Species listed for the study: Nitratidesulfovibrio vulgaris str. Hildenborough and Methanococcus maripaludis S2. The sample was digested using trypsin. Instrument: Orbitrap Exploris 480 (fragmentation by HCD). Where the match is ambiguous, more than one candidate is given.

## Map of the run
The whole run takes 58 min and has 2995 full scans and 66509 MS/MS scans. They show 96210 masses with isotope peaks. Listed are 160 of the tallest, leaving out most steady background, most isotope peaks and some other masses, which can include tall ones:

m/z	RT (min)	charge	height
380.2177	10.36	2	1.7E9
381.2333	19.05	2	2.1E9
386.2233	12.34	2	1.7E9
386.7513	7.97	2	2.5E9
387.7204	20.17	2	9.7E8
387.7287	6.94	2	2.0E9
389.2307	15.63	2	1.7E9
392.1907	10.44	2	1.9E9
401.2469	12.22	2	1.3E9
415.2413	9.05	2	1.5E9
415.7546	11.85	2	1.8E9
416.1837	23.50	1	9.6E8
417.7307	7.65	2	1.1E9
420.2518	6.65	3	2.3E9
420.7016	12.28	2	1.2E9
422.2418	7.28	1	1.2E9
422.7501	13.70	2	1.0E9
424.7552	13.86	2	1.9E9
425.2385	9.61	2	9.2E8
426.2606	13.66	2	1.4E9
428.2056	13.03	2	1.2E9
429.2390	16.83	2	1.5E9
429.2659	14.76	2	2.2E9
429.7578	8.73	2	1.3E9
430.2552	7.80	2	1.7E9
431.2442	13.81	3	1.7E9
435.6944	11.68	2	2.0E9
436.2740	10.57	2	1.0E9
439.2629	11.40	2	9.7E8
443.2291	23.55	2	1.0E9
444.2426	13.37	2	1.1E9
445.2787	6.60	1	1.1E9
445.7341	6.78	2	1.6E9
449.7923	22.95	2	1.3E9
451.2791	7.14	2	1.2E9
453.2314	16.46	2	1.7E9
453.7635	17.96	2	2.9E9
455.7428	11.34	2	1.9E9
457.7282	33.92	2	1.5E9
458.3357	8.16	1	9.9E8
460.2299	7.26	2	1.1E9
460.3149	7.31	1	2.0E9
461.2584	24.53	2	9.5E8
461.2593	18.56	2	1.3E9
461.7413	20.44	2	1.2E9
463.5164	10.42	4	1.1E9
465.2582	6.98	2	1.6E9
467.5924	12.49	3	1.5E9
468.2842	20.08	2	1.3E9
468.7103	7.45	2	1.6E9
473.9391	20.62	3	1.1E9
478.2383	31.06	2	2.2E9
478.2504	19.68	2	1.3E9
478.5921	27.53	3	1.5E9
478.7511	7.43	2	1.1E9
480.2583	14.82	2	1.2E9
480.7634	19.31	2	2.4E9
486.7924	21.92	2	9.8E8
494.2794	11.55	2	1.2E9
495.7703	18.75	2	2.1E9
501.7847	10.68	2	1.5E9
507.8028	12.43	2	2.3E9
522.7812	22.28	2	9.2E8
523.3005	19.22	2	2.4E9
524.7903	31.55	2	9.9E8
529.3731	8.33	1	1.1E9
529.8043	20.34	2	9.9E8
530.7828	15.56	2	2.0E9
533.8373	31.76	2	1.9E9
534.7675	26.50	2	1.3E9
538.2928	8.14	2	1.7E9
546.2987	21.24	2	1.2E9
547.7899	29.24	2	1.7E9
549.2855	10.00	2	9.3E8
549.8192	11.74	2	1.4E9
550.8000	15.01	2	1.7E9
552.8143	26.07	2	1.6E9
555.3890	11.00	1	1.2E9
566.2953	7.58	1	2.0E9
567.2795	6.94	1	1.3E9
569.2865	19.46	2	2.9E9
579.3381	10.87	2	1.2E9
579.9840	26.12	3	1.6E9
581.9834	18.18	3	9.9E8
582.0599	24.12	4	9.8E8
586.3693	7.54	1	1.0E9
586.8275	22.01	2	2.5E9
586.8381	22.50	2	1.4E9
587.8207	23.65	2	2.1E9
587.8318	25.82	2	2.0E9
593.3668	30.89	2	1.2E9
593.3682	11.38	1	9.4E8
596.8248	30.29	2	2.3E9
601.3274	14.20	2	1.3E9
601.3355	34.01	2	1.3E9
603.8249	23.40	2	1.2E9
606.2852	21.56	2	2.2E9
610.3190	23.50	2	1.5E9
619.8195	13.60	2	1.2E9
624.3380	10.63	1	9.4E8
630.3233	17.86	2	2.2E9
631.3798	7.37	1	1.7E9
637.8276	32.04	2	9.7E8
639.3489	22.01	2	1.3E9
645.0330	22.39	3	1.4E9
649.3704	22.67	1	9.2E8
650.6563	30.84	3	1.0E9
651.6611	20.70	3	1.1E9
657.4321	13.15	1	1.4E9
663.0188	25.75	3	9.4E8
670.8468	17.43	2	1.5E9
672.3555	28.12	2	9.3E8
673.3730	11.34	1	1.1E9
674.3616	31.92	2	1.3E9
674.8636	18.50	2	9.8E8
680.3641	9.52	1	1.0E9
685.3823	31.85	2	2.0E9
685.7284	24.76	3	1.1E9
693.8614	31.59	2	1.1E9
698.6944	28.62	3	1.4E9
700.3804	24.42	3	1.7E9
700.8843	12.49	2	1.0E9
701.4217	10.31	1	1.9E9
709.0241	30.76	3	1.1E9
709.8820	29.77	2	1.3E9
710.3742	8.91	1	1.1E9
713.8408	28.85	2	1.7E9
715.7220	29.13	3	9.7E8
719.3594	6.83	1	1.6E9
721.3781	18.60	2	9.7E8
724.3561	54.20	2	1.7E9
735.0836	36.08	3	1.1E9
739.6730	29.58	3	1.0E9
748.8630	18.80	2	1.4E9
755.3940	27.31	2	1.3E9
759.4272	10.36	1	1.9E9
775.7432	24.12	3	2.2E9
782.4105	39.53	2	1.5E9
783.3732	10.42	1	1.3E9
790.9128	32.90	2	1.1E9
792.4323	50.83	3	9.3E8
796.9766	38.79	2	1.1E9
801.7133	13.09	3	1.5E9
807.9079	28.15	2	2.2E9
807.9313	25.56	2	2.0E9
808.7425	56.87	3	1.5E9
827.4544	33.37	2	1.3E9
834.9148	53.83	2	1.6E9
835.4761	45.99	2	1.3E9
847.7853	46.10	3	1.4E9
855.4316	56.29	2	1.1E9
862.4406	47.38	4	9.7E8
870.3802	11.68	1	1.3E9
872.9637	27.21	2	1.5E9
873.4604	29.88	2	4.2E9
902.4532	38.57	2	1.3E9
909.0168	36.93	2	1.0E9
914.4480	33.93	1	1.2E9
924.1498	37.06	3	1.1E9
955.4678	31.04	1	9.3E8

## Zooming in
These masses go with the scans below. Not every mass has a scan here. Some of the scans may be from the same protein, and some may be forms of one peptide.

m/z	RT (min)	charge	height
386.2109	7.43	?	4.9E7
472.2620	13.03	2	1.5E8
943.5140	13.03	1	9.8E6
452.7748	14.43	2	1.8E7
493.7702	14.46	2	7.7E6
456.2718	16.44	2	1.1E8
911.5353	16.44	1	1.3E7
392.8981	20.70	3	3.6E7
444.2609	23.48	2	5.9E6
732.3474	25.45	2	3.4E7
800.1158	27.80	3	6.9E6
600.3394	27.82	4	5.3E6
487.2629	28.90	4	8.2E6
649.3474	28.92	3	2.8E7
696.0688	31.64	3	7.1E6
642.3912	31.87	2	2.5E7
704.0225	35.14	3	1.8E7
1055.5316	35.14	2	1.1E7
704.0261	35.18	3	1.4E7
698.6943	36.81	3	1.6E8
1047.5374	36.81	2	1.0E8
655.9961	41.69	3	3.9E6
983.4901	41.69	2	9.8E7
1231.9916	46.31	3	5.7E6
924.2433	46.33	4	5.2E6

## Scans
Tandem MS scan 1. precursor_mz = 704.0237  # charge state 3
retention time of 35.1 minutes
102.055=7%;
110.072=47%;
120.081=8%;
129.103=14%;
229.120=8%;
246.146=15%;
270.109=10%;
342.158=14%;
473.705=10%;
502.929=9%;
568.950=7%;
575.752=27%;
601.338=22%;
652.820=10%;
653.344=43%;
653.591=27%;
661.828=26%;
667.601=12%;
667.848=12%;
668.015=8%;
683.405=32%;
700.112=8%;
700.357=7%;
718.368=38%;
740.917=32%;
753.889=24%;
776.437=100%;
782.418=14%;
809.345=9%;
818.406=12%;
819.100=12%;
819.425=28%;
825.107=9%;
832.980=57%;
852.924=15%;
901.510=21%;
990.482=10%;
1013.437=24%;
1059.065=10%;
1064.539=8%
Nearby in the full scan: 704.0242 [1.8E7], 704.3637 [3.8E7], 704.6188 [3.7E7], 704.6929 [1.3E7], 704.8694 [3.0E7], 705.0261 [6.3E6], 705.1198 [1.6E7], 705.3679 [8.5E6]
Suggested sequence: KGM[Oxidation]KPTADGVASYLAESAANL
Confidence: probable, 90%
Protein: Thioredoxin peroxidase (DVU_2247, Q729V1, Nitratidesulfovibrio vulgaris)
Ions assigned:
246.146,y2
661.828,b13²⁺
718.368,b14²⁺
753.889,b15²⁺
818.406,b16²⁺
229.120,y2-NH3
652.820,b13-H2O²⁺
852.924,b17-H2O²⁺
102.055,imm. E

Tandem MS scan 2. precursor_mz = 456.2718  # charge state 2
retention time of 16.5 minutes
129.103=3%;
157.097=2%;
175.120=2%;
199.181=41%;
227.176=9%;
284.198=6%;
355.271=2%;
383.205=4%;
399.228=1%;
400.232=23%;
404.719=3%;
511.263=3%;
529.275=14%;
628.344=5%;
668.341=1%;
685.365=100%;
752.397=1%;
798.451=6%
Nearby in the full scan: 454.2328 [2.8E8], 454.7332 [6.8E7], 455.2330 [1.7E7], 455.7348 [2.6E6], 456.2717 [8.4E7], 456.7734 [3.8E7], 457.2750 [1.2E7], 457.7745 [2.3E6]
Suggested sequence: LIGVEPAGR
Confidence: secure, 99%
Protein: Tryptophan synthase beta chain (trpB-1, Q72FX8, Nitratidesulfovibrio vulgaris)
Ions assigned:
175.120,y1
400.232,y4
529.275,y5
628.344,y6
685.365,y7
798.451,y8
227.176,b2
284.198,b3
383.205,y4-NH3
511.263,y5-H2O
668.341,y7-NH3
199.181,a2
129.103,internal-GV-CO
157.097,internal-GV
399.228,internal-IGVE

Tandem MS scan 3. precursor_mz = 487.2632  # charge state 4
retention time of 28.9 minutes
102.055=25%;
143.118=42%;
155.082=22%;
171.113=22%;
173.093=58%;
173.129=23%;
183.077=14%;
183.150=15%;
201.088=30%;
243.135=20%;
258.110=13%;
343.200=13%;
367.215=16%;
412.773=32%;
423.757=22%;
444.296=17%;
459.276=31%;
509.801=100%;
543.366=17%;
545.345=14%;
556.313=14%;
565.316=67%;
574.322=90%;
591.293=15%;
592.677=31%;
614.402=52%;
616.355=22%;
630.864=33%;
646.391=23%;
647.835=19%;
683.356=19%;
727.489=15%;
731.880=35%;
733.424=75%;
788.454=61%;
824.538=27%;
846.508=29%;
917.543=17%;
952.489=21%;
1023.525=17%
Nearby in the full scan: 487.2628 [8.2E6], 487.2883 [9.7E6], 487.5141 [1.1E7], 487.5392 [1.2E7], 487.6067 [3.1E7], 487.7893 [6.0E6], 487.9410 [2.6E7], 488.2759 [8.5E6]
Suggested sequence: AEGIIPALESSHALAHAMK
Confidence: probable, 90%
Protein: Tryptophan synthase beta chain (trpB-1, Q72FX8, Nitratidesulfovibrio vulgaris)
Ions assigned:
591.293,y11²⁺
647.835,y12²⁺
683.356,y13²⁺
731.880,y14²⁺
201.088,b2
258.110,b3
183.077,b2-H2O
173.093,a2
102.055,imm. E
Likely co-fragmented peptide: VASITLDREHPLAVVGLR (4+), giving b2 171.113, y4 444.296, y5 543.366, y6 614.402, y7 727.489, y8 824.538

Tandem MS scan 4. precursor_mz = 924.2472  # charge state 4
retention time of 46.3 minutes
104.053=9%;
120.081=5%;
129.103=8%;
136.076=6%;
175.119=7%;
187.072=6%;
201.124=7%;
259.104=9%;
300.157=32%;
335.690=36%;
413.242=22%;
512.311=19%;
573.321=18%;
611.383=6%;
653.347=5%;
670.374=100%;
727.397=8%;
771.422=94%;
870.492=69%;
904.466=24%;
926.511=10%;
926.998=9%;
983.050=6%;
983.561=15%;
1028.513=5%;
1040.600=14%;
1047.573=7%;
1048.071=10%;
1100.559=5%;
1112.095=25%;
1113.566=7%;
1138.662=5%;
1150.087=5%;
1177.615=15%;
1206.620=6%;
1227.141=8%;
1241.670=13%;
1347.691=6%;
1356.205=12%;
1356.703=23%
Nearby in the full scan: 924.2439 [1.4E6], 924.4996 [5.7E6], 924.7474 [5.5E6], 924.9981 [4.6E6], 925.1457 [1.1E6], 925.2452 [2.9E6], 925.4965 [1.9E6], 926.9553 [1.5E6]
Suggested sequence: DAIIVVNLSGRGDKDVAQIEEMVSNGLVTPPAMVR
Confidence: secure, 99%
Protein: Tryptophan synthase beta chain (trpB-1, Q72FX8, Nitratidesulfovibrio vulgaris)
Ions assigned:
175.119,y1
573.321,y5
670.374,y6
335.690,y6²⁺
771.422,y7
870.492,y8
1040.600,y10
1241.670,y12
1356.703,y25²⁺
187.072,b2
300.157,b3
413.242,b4
512.311,b5
611.383,b6
1138.662,b11
926.511,b18²⁺
983.050,b19²⁺
1047.573,b20²⁺
1112.095,b21²⁺
1177.615,b22²⁺
1227.141,b23²⁺
1356.205,b26²⁺
904.466,b26³⁺
653.347,y6-NH3
727.397,y14-H2O²⁺
1347.691,b26-NH3²⁺
201.124,internal-LS
259.104,internal-SNG
104.053,imm. M
1048.071,b20²⁺ isotope

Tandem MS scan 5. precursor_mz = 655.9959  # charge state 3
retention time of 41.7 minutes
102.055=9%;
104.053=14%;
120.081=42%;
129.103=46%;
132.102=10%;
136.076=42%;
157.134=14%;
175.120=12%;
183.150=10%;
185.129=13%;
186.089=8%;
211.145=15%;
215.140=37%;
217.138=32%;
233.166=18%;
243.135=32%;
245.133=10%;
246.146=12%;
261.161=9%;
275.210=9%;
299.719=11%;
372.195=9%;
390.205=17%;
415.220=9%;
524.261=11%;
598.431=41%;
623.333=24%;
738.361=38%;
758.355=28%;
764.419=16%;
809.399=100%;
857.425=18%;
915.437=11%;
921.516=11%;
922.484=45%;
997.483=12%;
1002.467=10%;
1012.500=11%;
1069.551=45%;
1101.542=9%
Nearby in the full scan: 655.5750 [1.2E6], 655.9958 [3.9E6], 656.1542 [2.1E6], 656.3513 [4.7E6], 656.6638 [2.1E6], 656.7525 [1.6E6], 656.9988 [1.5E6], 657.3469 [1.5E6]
Suggested sequence: GMKPTADGVASYLAESAANL
Confidence: uncertain, 60%
Protein: Thioredoxin peroxidase (DVU_2247, Q729V1, Nitratidesulfovibrio vulgaris), if the peptide is right
Ions assigned:
132.102,y1
246.146,y2
758.355,b8
857.425,b9
997.483,b11-H2O
102.055,imm. E
104.053,imm. M
136.076,imm. Y

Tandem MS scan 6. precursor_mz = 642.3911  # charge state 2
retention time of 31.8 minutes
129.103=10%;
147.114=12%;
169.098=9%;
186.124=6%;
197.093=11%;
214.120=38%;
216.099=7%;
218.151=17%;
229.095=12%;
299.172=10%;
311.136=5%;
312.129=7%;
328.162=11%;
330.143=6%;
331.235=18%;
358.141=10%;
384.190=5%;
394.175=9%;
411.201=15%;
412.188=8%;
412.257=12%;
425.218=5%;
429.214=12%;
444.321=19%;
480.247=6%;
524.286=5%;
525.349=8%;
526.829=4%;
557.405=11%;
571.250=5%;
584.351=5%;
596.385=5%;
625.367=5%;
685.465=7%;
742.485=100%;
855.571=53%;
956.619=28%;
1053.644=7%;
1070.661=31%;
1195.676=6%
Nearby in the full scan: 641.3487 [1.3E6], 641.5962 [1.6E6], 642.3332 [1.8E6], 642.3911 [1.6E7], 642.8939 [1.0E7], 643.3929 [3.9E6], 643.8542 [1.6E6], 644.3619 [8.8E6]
Suggested sequence: VNNTIGQILLAK
Confidence: secure, 99%
Protein: Tryptophan synthase beta chain (trpB-1, Q72FX8, Nitratidesulfovibrio vulgaris)
Ions assigned:
147.114,y1
218.151,y2
331.235,y3
444.321,y4
557.405,y5
685.465,y6
742.485,y7
855.571,y8
956.619,y9
1070.661,y10
214.120,b2
328.162,b3
429.214,b4
129.103,y1-H2O
1053.644,y10-NH3
526.829,y10-H2O²⁺
197.093,b2-NH3
311.136,b3-NH3
411.201,b4-H2O
412.188,b4-NH3
524.286,b5-H2O
186.124,a2
216.099,internal-NT
229.095,internal-NN
299.172,internal-IGQ
330.143,internal-NNT
412.257,internal-IGQI

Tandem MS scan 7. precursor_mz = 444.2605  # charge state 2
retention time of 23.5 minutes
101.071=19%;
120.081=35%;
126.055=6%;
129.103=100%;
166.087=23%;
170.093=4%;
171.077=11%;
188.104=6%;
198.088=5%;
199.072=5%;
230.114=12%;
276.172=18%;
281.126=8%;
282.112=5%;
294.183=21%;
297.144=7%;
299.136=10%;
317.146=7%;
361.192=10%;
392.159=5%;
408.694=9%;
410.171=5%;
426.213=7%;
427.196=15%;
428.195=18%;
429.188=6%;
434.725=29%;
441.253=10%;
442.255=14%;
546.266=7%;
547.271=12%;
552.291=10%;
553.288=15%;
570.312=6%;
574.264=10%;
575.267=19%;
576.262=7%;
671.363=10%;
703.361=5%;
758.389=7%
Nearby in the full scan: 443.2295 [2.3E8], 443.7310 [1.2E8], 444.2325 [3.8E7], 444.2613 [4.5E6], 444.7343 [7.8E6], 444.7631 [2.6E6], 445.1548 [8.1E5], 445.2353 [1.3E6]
Suggested sequence: [Gln->pyro-Glu]-QKLNVFR
Confidence: uncertain, 60%
Protein: Tryptophan synthase beta chain (trpB-1, Q72FX8, Nitratidesulfovibrio vulgaris), if the peptide is right
Ions assigned:
101.071,imm. Q
120.081,imm. F

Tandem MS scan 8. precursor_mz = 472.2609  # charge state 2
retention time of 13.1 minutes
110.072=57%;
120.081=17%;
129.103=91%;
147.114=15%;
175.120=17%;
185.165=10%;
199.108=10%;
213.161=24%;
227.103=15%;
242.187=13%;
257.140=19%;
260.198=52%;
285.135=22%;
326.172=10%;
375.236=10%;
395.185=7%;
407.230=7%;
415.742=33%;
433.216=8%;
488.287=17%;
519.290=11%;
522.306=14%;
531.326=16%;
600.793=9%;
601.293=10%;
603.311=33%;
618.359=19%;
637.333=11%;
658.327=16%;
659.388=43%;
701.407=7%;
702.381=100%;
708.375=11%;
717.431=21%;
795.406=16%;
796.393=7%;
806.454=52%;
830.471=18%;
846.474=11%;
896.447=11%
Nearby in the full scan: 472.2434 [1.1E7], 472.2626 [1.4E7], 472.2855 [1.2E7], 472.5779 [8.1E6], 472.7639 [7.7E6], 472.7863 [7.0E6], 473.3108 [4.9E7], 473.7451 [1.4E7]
Suggested sequence: HFQSVIGR
Confidence: secure, 99%
Protein: Tryptophan synthase beta chain (trpB-1, Q72FX8, Nitratidesulfovibrio vulgaris)
Ions assigned:
175.120,y1
531.326,y5
659.388,y6
806.454,y7
285.135,b2
395.185,b3-H2O
257.140,a2
110.072,imm. H
120.081,imm. F
Likely co-fragmented peptide: VPQGHTSADFVTR (3+), giving y3 375.236, y4 522.306, y5 637.333, y7 795.406, y8 896.447

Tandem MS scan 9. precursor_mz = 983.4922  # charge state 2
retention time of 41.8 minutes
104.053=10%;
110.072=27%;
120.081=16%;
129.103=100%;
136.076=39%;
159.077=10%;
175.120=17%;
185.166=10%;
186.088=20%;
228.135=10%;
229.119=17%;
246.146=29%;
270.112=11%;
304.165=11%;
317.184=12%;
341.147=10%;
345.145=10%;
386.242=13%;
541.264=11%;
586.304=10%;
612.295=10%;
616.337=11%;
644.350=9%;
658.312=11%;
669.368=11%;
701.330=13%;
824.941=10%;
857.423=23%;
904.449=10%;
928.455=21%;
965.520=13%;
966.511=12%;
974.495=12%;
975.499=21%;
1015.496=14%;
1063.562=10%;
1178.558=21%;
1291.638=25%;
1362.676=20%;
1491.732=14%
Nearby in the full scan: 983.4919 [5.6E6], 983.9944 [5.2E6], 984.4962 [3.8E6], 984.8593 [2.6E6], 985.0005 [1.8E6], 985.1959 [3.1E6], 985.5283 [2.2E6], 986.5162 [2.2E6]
Suggested sequence: GMKPTADGVASYLAESAANL
Confidence: secure, 99%
Protein: Thioredoxin peroxidase (DVU_2247, Q729V1, Nitratidesulfovibrio vulgaris)
Ions assigned:
246.146,y2
317.184,y3
586.304,b6
701.330,b7
857.423,b9
928.455,b10
1015.496,b11
1178.558,b12
1291.638,b13
1362.676,b14
1491.732,b15
228.135,y2-H2O
229.119,y2-NH3
658.312,y7-NH3
159.077,internal-AS
186.088,internal-AN
345.145,internal-TADG
541.264,internal-PTADGV
104.053,imm. M
136.076,imm. Y

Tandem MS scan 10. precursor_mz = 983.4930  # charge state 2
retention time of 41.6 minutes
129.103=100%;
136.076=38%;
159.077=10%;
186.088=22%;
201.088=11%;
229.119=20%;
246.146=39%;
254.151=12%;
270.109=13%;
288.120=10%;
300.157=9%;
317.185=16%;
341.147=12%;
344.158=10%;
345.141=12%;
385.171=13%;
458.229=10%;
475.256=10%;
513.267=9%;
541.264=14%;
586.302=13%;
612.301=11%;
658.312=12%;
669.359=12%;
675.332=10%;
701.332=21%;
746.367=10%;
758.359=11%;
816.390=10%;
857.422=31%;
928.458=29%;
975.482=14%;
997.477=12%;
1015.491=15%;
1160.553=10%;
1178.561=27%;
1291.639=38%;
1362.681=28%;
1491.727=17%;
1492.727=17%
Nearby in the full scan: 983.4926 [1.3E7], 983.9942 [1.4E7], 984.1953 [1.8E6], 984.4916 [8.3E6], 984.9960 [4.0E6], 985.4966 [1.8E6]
Same precursor as scan 9 and at about the same time. Shared peaks include scan 9's b10, b11, b12, b13, b14, b15, y2 and y3.
Suggested sequence: GMKPTADGVASYLAESAANL
Confidence: secure, 99%
Protein: Thioredoxin peroxidase (DVU_2247, Q729V1, Nitratidesulfovibrio vulgaris)
Ions assigned:
246.146,y2
317.185,y3
475.256,y5
675.332,y7
586.302,b6
701.332,b7
758.359,b8
857.422,b9
928.458,b10
1015.491,b11
1178.561,b12
1291.639,b13
1362.681,b14
1491.727,b15
746.367,b15²⁺
229.119,y2-NH3
300.157,y3-NH3
458.229,y5-NH3
658.312,y7-NH3
997.477,b11-H2O
1160.553,b12-H2O
816.390,b17-H2O²⁺
159.077,internal-AS
186.088,internal-AN
201.088,internal-AE
270.109,internal-TAD-H2O
288.120,internal-TAD
344.158,internal-SAAN
345.141,internal-TADG
385.171,internal-PTAD
541.264,internal-PTADGV
136.076,imm. Y
1492.727,b15 isotope

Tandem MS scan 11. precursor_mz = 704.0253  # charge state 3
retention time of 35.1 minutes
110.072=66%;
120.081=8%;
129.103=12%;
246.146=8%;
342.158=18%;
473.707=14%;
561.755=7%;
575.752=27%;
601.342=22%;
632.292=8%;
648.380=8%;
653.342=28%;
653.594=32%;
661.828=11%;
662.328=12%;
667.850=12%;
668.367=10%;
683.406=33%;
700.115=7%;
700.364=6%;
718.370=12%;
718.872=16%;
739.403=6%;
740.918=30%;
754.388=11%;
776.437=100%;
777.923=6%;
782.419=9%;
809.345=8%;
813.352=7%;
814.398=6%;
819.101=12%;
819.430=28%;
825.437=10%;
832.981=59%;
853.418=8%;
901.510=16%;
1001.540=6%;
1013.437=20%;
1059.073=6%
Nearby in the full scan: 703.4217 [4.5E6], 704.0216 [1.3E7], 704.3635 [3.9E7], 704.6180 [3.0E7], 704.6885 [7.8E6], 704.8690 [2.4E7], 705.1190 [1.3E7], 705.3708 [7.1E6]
The same precursor as scan 1 and at about the same time. Recurring here: scan 1's b13²⁺, b14²⁺ and y2.
Suggested sequence: KGM[Oxidation]KPTADGVASYLAESAANL
Confidence: uncertain, 60%
Protein: Thioredoxin peroxidase (DVU_2247, Q729V1, Nitratidesulfovibrio vulgaris), if the peptide is right
Ions assigned:
246.146,y2
661.828,b13²⁺
718.370,b14²⁺
853.418,b17-NH3²⁺
662.328,b13²⁺ isotope
718.872,b14²⁺ isotope

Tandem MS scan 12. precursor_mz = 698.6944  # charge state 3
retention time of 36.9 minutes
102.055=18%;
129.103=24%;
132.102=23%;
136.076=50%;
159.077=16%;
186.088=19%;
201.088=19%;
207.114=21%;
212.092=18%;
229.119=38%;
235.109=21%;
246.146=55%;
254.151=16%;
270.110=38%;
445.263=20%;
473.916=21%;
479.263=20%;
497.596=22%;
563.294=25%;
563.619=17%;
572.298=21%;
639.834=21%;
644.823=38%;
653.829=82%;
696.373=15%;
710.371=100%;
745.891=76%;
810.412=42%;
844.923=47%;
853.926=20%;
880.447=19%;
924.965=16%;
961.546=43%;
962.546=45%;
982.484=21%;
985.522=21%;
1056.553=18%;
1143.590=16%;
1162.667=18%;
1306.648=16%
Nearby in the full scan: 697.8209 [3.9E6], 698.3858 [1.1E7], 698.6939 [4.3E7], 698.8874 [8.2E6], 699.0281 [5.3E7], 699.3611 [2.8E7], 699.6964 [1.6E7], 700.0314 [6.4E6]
Relative to scan 1, the neutral mass is about 15.99 Da lighter. Shared peaks include scan 1's y2. Shifted by that mass, divided by the ion's charge: scan 1's b13²⁺ to 653.829, b14²⁺ to 710.371, b15²⁺ to 745.891, b16²⁺ to 810.412.
Suggested sequence: KGMKPTADGVASYLAESAANL
Confidence: secure, 99%
Protein: Thioredoxin peroxidase (DVU_2247, Q729V1, Nitratidesulfovibrio vulgaris)
Ions assigned:
132.102,y1
246.146,y2
445.263,b4
985.522,b10
1056.553,b11
1143.590,b12
572.298,b12²⁺
1306.648,b13
653.829,b13²⁺
710.371,b14²⁺
745.891,b15²⁺
810.412,b16²⁺
853.926,b17²⁺
924.965,b19²⁺
229.119,y2-NH3
563.294,b12-H2O²⁺
644.823,b13-H2O²⁺
844.923,b17-H2O²⁺
880.447,b18-H2O²⁺
159.077,internal-AS
186.088,internal-AN
201.088,internal-AE
102.055,imm. E
136.076,imm. Y

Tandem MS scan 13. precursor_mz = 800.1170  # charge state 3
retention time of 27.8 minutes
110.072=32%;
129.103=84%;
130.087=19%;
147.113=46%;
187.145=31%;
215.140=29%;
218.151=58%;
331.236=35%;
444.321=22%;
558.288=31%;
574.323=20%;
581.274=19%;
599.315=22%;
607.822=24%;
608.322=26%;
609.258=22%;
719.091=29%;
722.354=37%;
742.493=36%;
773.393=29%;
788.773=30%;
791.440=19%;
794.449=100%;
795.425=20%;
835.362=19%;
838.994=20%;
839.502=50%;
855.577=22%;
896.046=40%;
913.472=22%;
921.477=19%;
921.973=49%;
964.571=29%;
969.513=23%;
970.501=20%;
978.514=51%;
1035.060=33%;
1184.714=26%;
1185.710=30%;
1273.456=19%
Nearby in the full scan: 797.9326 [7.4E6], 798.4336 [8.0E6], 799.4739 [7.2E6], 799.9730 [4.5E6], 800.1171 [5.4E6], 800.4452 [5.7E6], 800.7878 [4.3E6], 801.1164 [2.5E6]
Relative to scan 6, this peptide measures about 1114.56 Da heavier. Recurring here: that scan's y1, y2, y3, y4, y7 and y8.
Suggested sequence: EDLNHLGAHKVNNTIGQILLAK
Confidence: secure, 99%
Protein: Tryptophan synthase beta chain (trpB-1, Q72FX8, Nitratidesulfovibrio vulgaris)
Ions assigned:
147.113,y1
218.151,y2
331.236,y3
444.321,y4
742.493,y7
855.577,y8
1184.714,y11
838.994,y16²⁺
609.258,b5
722.354,b6
558.288,b10²⁺
607.822,b11²⁺
921.477,b17²⁺
129.103,y1-H2O
130.087,y1-NH3
599.315,b11-NH3²⁺
969.513,b18-NH3²⁺
581.274,a5
794.449,parent-NH3³⁺
187.145,internal-TI-CO
215.140,internal-TI
110.072,imm. H
608.322,b11²⁺ isotope
1185.710,y11 isotope

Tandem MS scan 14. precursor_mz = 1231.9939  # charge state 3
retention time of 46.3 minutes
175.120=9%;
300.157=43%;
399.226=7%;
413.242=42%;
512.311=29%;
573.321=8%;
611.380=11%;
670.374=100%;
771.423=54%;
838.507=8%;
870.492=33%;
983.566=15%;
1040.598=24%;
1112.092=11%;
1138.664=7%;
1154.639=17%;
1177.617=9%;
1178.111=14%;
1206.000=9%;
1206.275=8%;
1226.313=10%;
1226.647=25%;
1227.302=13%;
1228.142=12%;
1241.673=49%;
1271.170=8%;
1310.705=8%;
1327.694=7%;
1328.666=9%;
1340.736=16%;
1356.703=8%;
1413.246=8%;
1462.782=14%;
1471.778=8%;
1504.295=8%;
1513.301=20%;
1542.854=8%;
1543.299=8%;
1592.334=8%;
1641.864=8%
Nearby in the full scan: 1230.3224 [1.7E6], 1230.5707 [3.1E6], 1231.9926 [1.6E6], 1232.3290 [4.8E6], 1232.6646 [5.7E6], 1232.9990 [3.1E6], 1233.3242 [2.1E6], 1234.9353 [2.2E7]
The same neutral mass as scan 4, in a different charge state and at about the same time. Recurring here: scan 4's y1, y5, y6, y7, y8, y10, y12 and y25²⁺.
Suggested sequence: DAIIVVNLSGRGDKDVAQIEEMVSNGLVTPPAMVR
Confidence: secure, 99%
Protein: Tryptophan synthase beta chain (trpB-1, Q72FX8, Nitratidesulfovibrio vulgaris)
Ions assigned:
175.120,y1
573.321,y5
670.374,y6
771.423,y7
870.492,y8
1040.598,y10
1154.639,y11
1241.673,y12
1340.736,y13
1471.778,y14
1356.703,y25²⁺
300.157,b3
413.242,b4
512.311,b5
611.380,b6
838.507,b8
1138.664,b11
1310.705,b13
1112.092,b21²⁺
1177.617,b22²⁺
1327.694,b25²⁺
1504.295,b29-NH3²⁺
1226.313,parent-NH3³⁺
1178.111,b22²⁺ isotope
1226.647,parent-NH3³⁺ isotope

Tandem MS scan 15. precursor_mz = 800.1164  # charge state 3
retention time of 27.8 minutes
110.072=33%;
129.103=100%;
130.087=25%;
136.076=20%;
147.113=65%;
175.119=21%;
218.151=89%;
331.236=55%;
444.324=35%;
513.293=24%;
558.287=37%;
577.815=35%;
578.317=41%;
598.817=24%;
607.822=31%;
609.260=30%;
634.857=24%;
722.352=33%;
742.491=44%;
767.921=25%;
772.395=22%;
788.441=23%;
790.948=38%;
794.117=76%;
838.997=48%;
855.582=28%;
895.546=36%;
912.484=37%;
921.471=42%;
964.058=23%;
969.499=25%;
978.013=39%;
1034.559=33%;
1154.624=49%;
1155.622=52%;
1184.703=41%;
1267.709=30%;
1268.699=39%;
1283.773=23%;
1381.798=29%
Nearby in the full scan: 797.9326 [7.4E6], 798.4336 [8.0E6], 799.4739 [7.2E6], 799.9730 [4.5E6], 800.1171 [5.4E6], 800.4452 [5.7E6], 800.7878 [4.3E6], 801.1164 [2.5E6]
The same precursor as scan 13 and at about the same time. The peaks in common include scan 13's y1, y2, y3, y4, y7, y8, y11 and y16²⁺.
Suggested sequence: EDLNHLGAHKVNNTIGQILLAK
Confidence: secure, 99%
Protein: Tryptophan synthase beta chain (trpB-1, Q72FX8, Nitratidesulfovibrio vulgaris)
Ions assigned:
147.113,y1
218.151,y2
331.236,y3
444.324,y4
742.491,y7
855.582,y8
1184.703,y11
1283.773,y12
838.997,y16²⁺
895.546,y17²⁺
964.058,y18²⁺
609.260,b5
722.352,b6
558.287,b10²⁺
607.822,b11²⁺
772.395,b14²⁺
921.471,b17²⁺
978.013,b18²⁺
1034.559,b19²⁺
129.103,y1-H2O
130.087,y1-NH3
598.817,b11-H2O²⁺
969.499,b18-NH3²⁺
794.117,parent-H2O³⁺
110.072,imm. H

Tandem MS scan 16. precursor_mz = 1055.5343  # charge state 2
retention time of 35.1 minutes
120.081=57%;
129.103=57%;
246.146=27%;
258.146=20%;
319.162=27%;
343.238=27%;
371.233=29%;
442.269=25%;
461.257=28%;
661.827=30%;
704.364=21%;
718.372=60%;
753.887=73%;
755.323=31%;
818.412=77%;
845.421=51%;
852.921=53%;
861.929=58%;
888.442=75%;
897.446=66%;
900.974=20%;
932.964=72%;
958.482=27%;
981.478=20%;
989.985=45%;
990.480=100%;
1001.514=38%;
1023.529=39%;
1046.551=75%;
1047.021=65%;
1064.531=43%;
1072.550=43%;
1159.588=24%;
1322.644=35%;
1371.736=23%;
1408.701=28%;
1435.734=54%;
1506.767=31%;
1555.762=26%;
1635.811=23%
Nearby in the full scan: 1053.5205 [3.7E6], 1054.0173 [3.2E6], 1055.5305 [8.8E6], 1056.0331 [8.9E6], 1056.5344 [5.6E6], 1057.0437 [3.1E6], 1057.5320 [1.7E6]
Same neutral mass as scan 1, in a different charge state and at about the same time. Recurring here: scan 1's b13²⁺, b14²⁺, b15²⁺, b16²⁺ and y2.
Suggested sequence: KGM[Oxidation]KPTADGVASYLAESAANL
Confidence: secure, 99%
Protein: Thioredoxin peroxidase (DVU_2247, Q729V1, Nitratidesulfovibrio vulgaris)
Ions assigned:
246.146,y2
461.257,b4
845.421,b8
1001.514,b10
1072.550,b11
1159.588,b12
1322.644,b13
661.827,b13²⁺
1435.734,b14
718.372,b14²⁺
1506.767,b15
753.887,b15²⁺
1635.811,b16
818.412,b16²⁺
861.929,b17²⁺
897.446,b18²⁺
932.964,b19²⁺
989.985,b20²⁺
1371.736,b14-CH4SO
852.921,b17-H2O²⁺
888.442,b18-H2O²⁺
981.478,b20-NH3²⁺
1023.529,parent-CH4SO²⁺
1047.021,parent-NH3²⁺
258.146,internal-VAS
990.480,b20²⁺ isotope

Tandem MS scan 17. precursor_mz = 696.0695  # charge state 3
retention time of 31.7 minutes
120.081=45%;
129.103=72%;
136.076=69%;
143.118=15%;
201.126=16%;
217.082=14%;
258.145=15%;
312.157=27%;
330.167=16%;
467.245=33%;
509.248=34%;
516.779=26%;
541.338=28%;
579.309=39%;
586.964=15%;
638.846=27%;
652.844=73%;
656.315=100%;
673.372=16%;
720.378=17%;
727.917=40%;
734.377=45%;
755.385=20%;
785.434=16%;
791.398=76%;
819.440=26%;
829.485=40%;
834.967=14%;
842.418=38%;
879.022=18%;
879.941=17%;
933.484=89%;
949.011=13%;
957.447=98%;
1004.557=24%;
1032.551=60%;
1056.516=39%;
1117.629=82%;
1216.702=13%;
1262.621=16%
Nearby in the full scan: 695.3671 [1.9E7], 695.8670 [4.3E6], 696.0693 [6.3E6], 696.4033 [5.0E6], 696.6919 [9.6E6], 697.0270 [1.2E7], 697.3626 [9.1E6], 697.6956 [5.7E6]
Suggested sequence: ESLVALEKVPLQDEFLKK
Confidence: probable, 90%
Protein: Chemotaxis protein PomA (pomA, Q72ED8, Nitratidesulfovibrio vulgaris)
Ions assigned:
1117.629,y9
1216.702,y10
829.485,y14²⁺
879.022,y15²⁺
217.082,b2
330.167,b3
129.103,y1-H2O
312.157,b3-H2O
120.081,imm. F
Likely co-fragmented peptide: VLRTEGYNVVDSVFYNGR (3+), giving y4 509.248, y5 656.315, y6 755.385, b7 819.440, y7 842.418, b8 933.484, y8 957.447, b9 1032.551, y9 1056.516

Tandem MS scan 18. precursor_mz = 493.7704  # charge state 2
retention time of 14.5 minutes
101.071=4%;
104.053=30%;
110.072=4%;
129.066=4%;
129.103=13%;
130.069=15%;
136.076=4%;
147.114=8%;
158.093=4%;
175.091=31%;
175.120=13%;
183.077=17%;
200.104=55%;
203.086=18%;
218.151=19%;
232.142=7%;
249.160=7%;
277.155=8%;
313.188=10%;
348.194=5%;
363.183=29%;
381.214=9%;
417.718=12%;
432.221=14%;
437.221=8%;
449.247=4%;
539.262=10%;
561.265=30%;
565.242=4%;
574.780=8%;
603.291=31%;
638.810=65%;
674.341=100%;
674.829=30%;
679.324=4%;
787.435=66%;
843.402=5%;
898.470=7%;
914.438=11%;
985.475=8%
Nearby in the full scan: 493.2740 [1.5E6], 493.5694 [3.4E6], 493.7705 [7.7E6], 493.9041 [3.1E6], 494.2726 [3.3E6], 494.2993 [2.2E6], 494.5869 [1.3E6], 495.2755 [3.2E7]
Suggested sequence: AQILEAEGR
Confidence: secure, 99%
Protein: Tryptophan synthase beta chain (trpB-1, Q72FX8, Nitratidesulfovibrio vulgaris)
Ions assigned:
175.120,y1
232.142,y2
432.221,y4
561.265,y5
787.435,y7
200.104,b2
313.188,b3
158.093,y1-NH3
898.470,y8-NH3
449.247,y8-H2O²⁺
183.077,b2-NH3
101.071,imm. Q

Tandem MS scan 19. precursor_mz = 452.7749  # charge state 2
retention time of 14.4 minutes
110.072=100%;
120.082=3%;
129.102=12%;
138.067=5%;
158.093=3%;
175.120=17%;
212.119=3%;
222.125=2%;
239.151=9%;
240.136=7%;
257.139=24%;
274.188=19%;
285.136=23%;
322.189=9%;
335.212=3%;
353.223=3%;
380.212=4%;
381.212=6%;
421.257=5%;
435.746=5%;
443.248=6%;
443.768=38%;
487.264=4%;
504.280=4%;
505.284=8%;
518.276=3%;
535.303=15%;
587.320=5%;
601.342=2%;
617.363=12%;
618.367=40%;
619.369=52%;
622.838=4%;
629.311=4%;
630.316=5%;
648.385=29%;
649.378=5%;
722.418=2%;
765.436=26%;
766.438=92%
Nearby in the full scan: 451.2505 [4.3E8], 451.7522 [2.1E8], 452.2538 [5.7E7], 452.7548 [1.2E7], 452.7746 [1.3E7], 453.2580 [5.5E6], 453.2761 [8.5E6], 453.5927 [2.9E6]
Suggested sequence: QKLNVFR
Confidence: secure, 98%
Protein: Tryptophan synthase beta chain (trpB-1, Q72FX8, Nitratidesulfovibrio vulgaris)
Ions assigned:
175.120,y1
322.189,y2
421.257,y3
535.303,y4
648.385,y5
158.093,y1-NH3
518.276,y4-NH3
239.151,b2-H2O
240.136,b2-NH3
353.223,b3-NH3
443.768,parent-H2O²⁺
120.082,imm. F

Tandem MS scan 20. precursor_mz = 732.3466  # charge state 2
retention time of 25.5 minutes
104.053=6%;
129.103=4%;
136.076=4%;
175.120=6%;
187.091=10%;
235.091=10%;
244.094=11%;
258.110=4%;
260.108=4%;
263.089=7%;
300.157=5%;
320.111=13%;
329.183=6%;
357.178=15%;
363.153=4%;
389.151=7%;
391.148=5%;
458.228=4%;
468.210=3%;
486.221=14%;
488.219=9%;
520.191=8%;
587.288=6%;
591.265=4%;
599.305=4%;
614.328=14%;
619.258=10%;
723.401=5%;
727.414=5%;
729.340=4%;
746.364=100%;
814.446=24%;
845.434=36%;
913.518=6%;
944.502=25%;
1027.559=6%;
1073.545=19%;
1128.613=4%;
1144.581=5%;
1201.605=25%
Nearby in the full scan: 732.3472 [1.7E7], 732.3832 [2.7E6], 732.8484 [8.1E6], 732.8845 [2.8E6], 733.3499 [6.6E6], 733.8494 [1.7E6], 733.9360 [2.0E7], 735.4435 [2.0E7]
Suggested sequence: MMGAEVVPAMSGQR
Confidence: secure, 99%
Protein: Tryptophan synthase beta chain (trpB-1, Q72FX8, Nitratidesulfovibrio vulgaris)
Ions assigned:
175.120,y1
746.364,y7
845.434,y8
944.502,y9
1073.545,y10
1144.581,y11
1201.605,y12
263.089,b2
320.111,b3
391.148,b4
520.191,b5
619.258,b6
729.340,y7-NH3
235.091,a2
363.153,a4
591.265,a6
258.110,internal-GAE
260.108,internal-MGA
300.157,internal-AEV
357.178,internal-GAEV
389.151,internal-MGAE
104.053,imm. M
Likely co-fragmented peptide: YATTNVSLPDVAGR (2+), giving y6 614.328, y7 727.414, y8 814.446, y9 913.518, y10 1027.559, y11 1128.613

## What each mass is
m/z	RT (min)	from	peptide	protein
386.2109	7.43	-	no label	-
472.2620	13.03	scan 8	HFQSVIGR	trpB-1
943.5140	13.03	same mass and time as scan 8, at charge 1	HFQSVIGR	trpB-1
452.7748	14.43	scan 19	QKLNVFR	trpB-1
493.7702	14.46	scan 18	AQILEAEGR	trpB-1
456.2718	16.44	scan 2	LIGVEPAGR	trpB-1
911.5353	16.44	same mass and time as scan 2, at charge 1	LIGVEPAGR	trpB-1
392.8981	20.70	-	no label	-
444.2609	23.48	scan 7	[Gln->pyro-Glu]-QKLNVFR (uncertain)	trpB-1, if the peptide is right
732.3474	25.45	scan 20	MMGAEVVPAMSGQR	trpB-1
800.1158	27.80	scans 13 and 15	EDLNHLGAHKVNNTIGQILLAK	trpB-1
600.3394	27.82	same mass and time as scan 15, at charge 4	EDLNHLGAHKVNNTIGQILLAK	trpB-1
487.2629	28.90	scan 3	AEGIIPALESSHALAHAMK	trpB-1
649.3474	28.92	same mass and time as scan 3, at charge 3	AEGIIPALESSHALAHAMK	trpB-1
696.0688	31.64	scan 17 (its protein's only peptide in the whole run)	ESLVALEKVPLQDEFLKK	pomA (rests on one peptide)
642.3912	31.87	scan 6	VNNTIGQILLAK	trpB-1
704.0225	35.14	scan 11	KGM[Oxidation]KPTADGVASYLAESAANL (uncertain)	Thioredoxin peroxidase (Q729V1), if the peptide is right
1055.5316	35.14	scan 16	KGM[Oxidation]KPTADGVASYLAESAANL	Thioredoxin peroxidase (Q729V1)
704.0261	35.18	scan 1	KGM[Oxidation]KPTADGVASYLAESAANL	Thioredoxin peroxidase (Q729V1)
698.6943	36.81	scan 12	KGMKPTADGVASYLAESAANL	Thioredoxin peroxidase (Q729V1)
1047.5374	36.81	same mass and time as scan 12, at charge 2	KGMKPTADGVASYLAESAANL	Thioredoxin peroxidase (Q729V1)
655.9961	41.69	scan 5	GMKPTADGVASYLAESAANL (uncertain)	Thioredoxin peroxidase (Q729V1), if the peptide is right
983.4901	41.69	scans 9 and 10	GMKPTADGVASYLAESAANL	Thioredoxin peroxidase (Q729V1)
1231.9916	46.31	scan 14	DAIIVVNLSGRGDKDVAQIEEMVSNGLVTPPAMVR	trpB-1
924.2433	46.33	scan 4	DAIIVVNLSGRGDKDVAQIEEMVSNGLVTPPAMVR	trpB-1

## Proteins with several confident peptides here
- Scans 1, 9, 10, 12 and 16: 2 peptides of Thioredoxin peroxidase (DVU_2247, Q729V1, Nitratidesulfovibrio vulgaris). These scans cover residues 184-204 of its 204 residues. Scans 5 and 11 may belong here too.
- Scans 2, 3, 4, 6, 8, 13, 14, 15, 18, 19 and 20: 9 peptides of Tryptophan synthase beta chain (trpB-1, Q72FX8, Nitratidesulfovibrio vulgaris). These scans cover residues 88-109, 152-158, 161-174, 213-220, 224-232, 262-270, 352-370 and 378-412 of its 414 residues. Scan 7 may belong here too.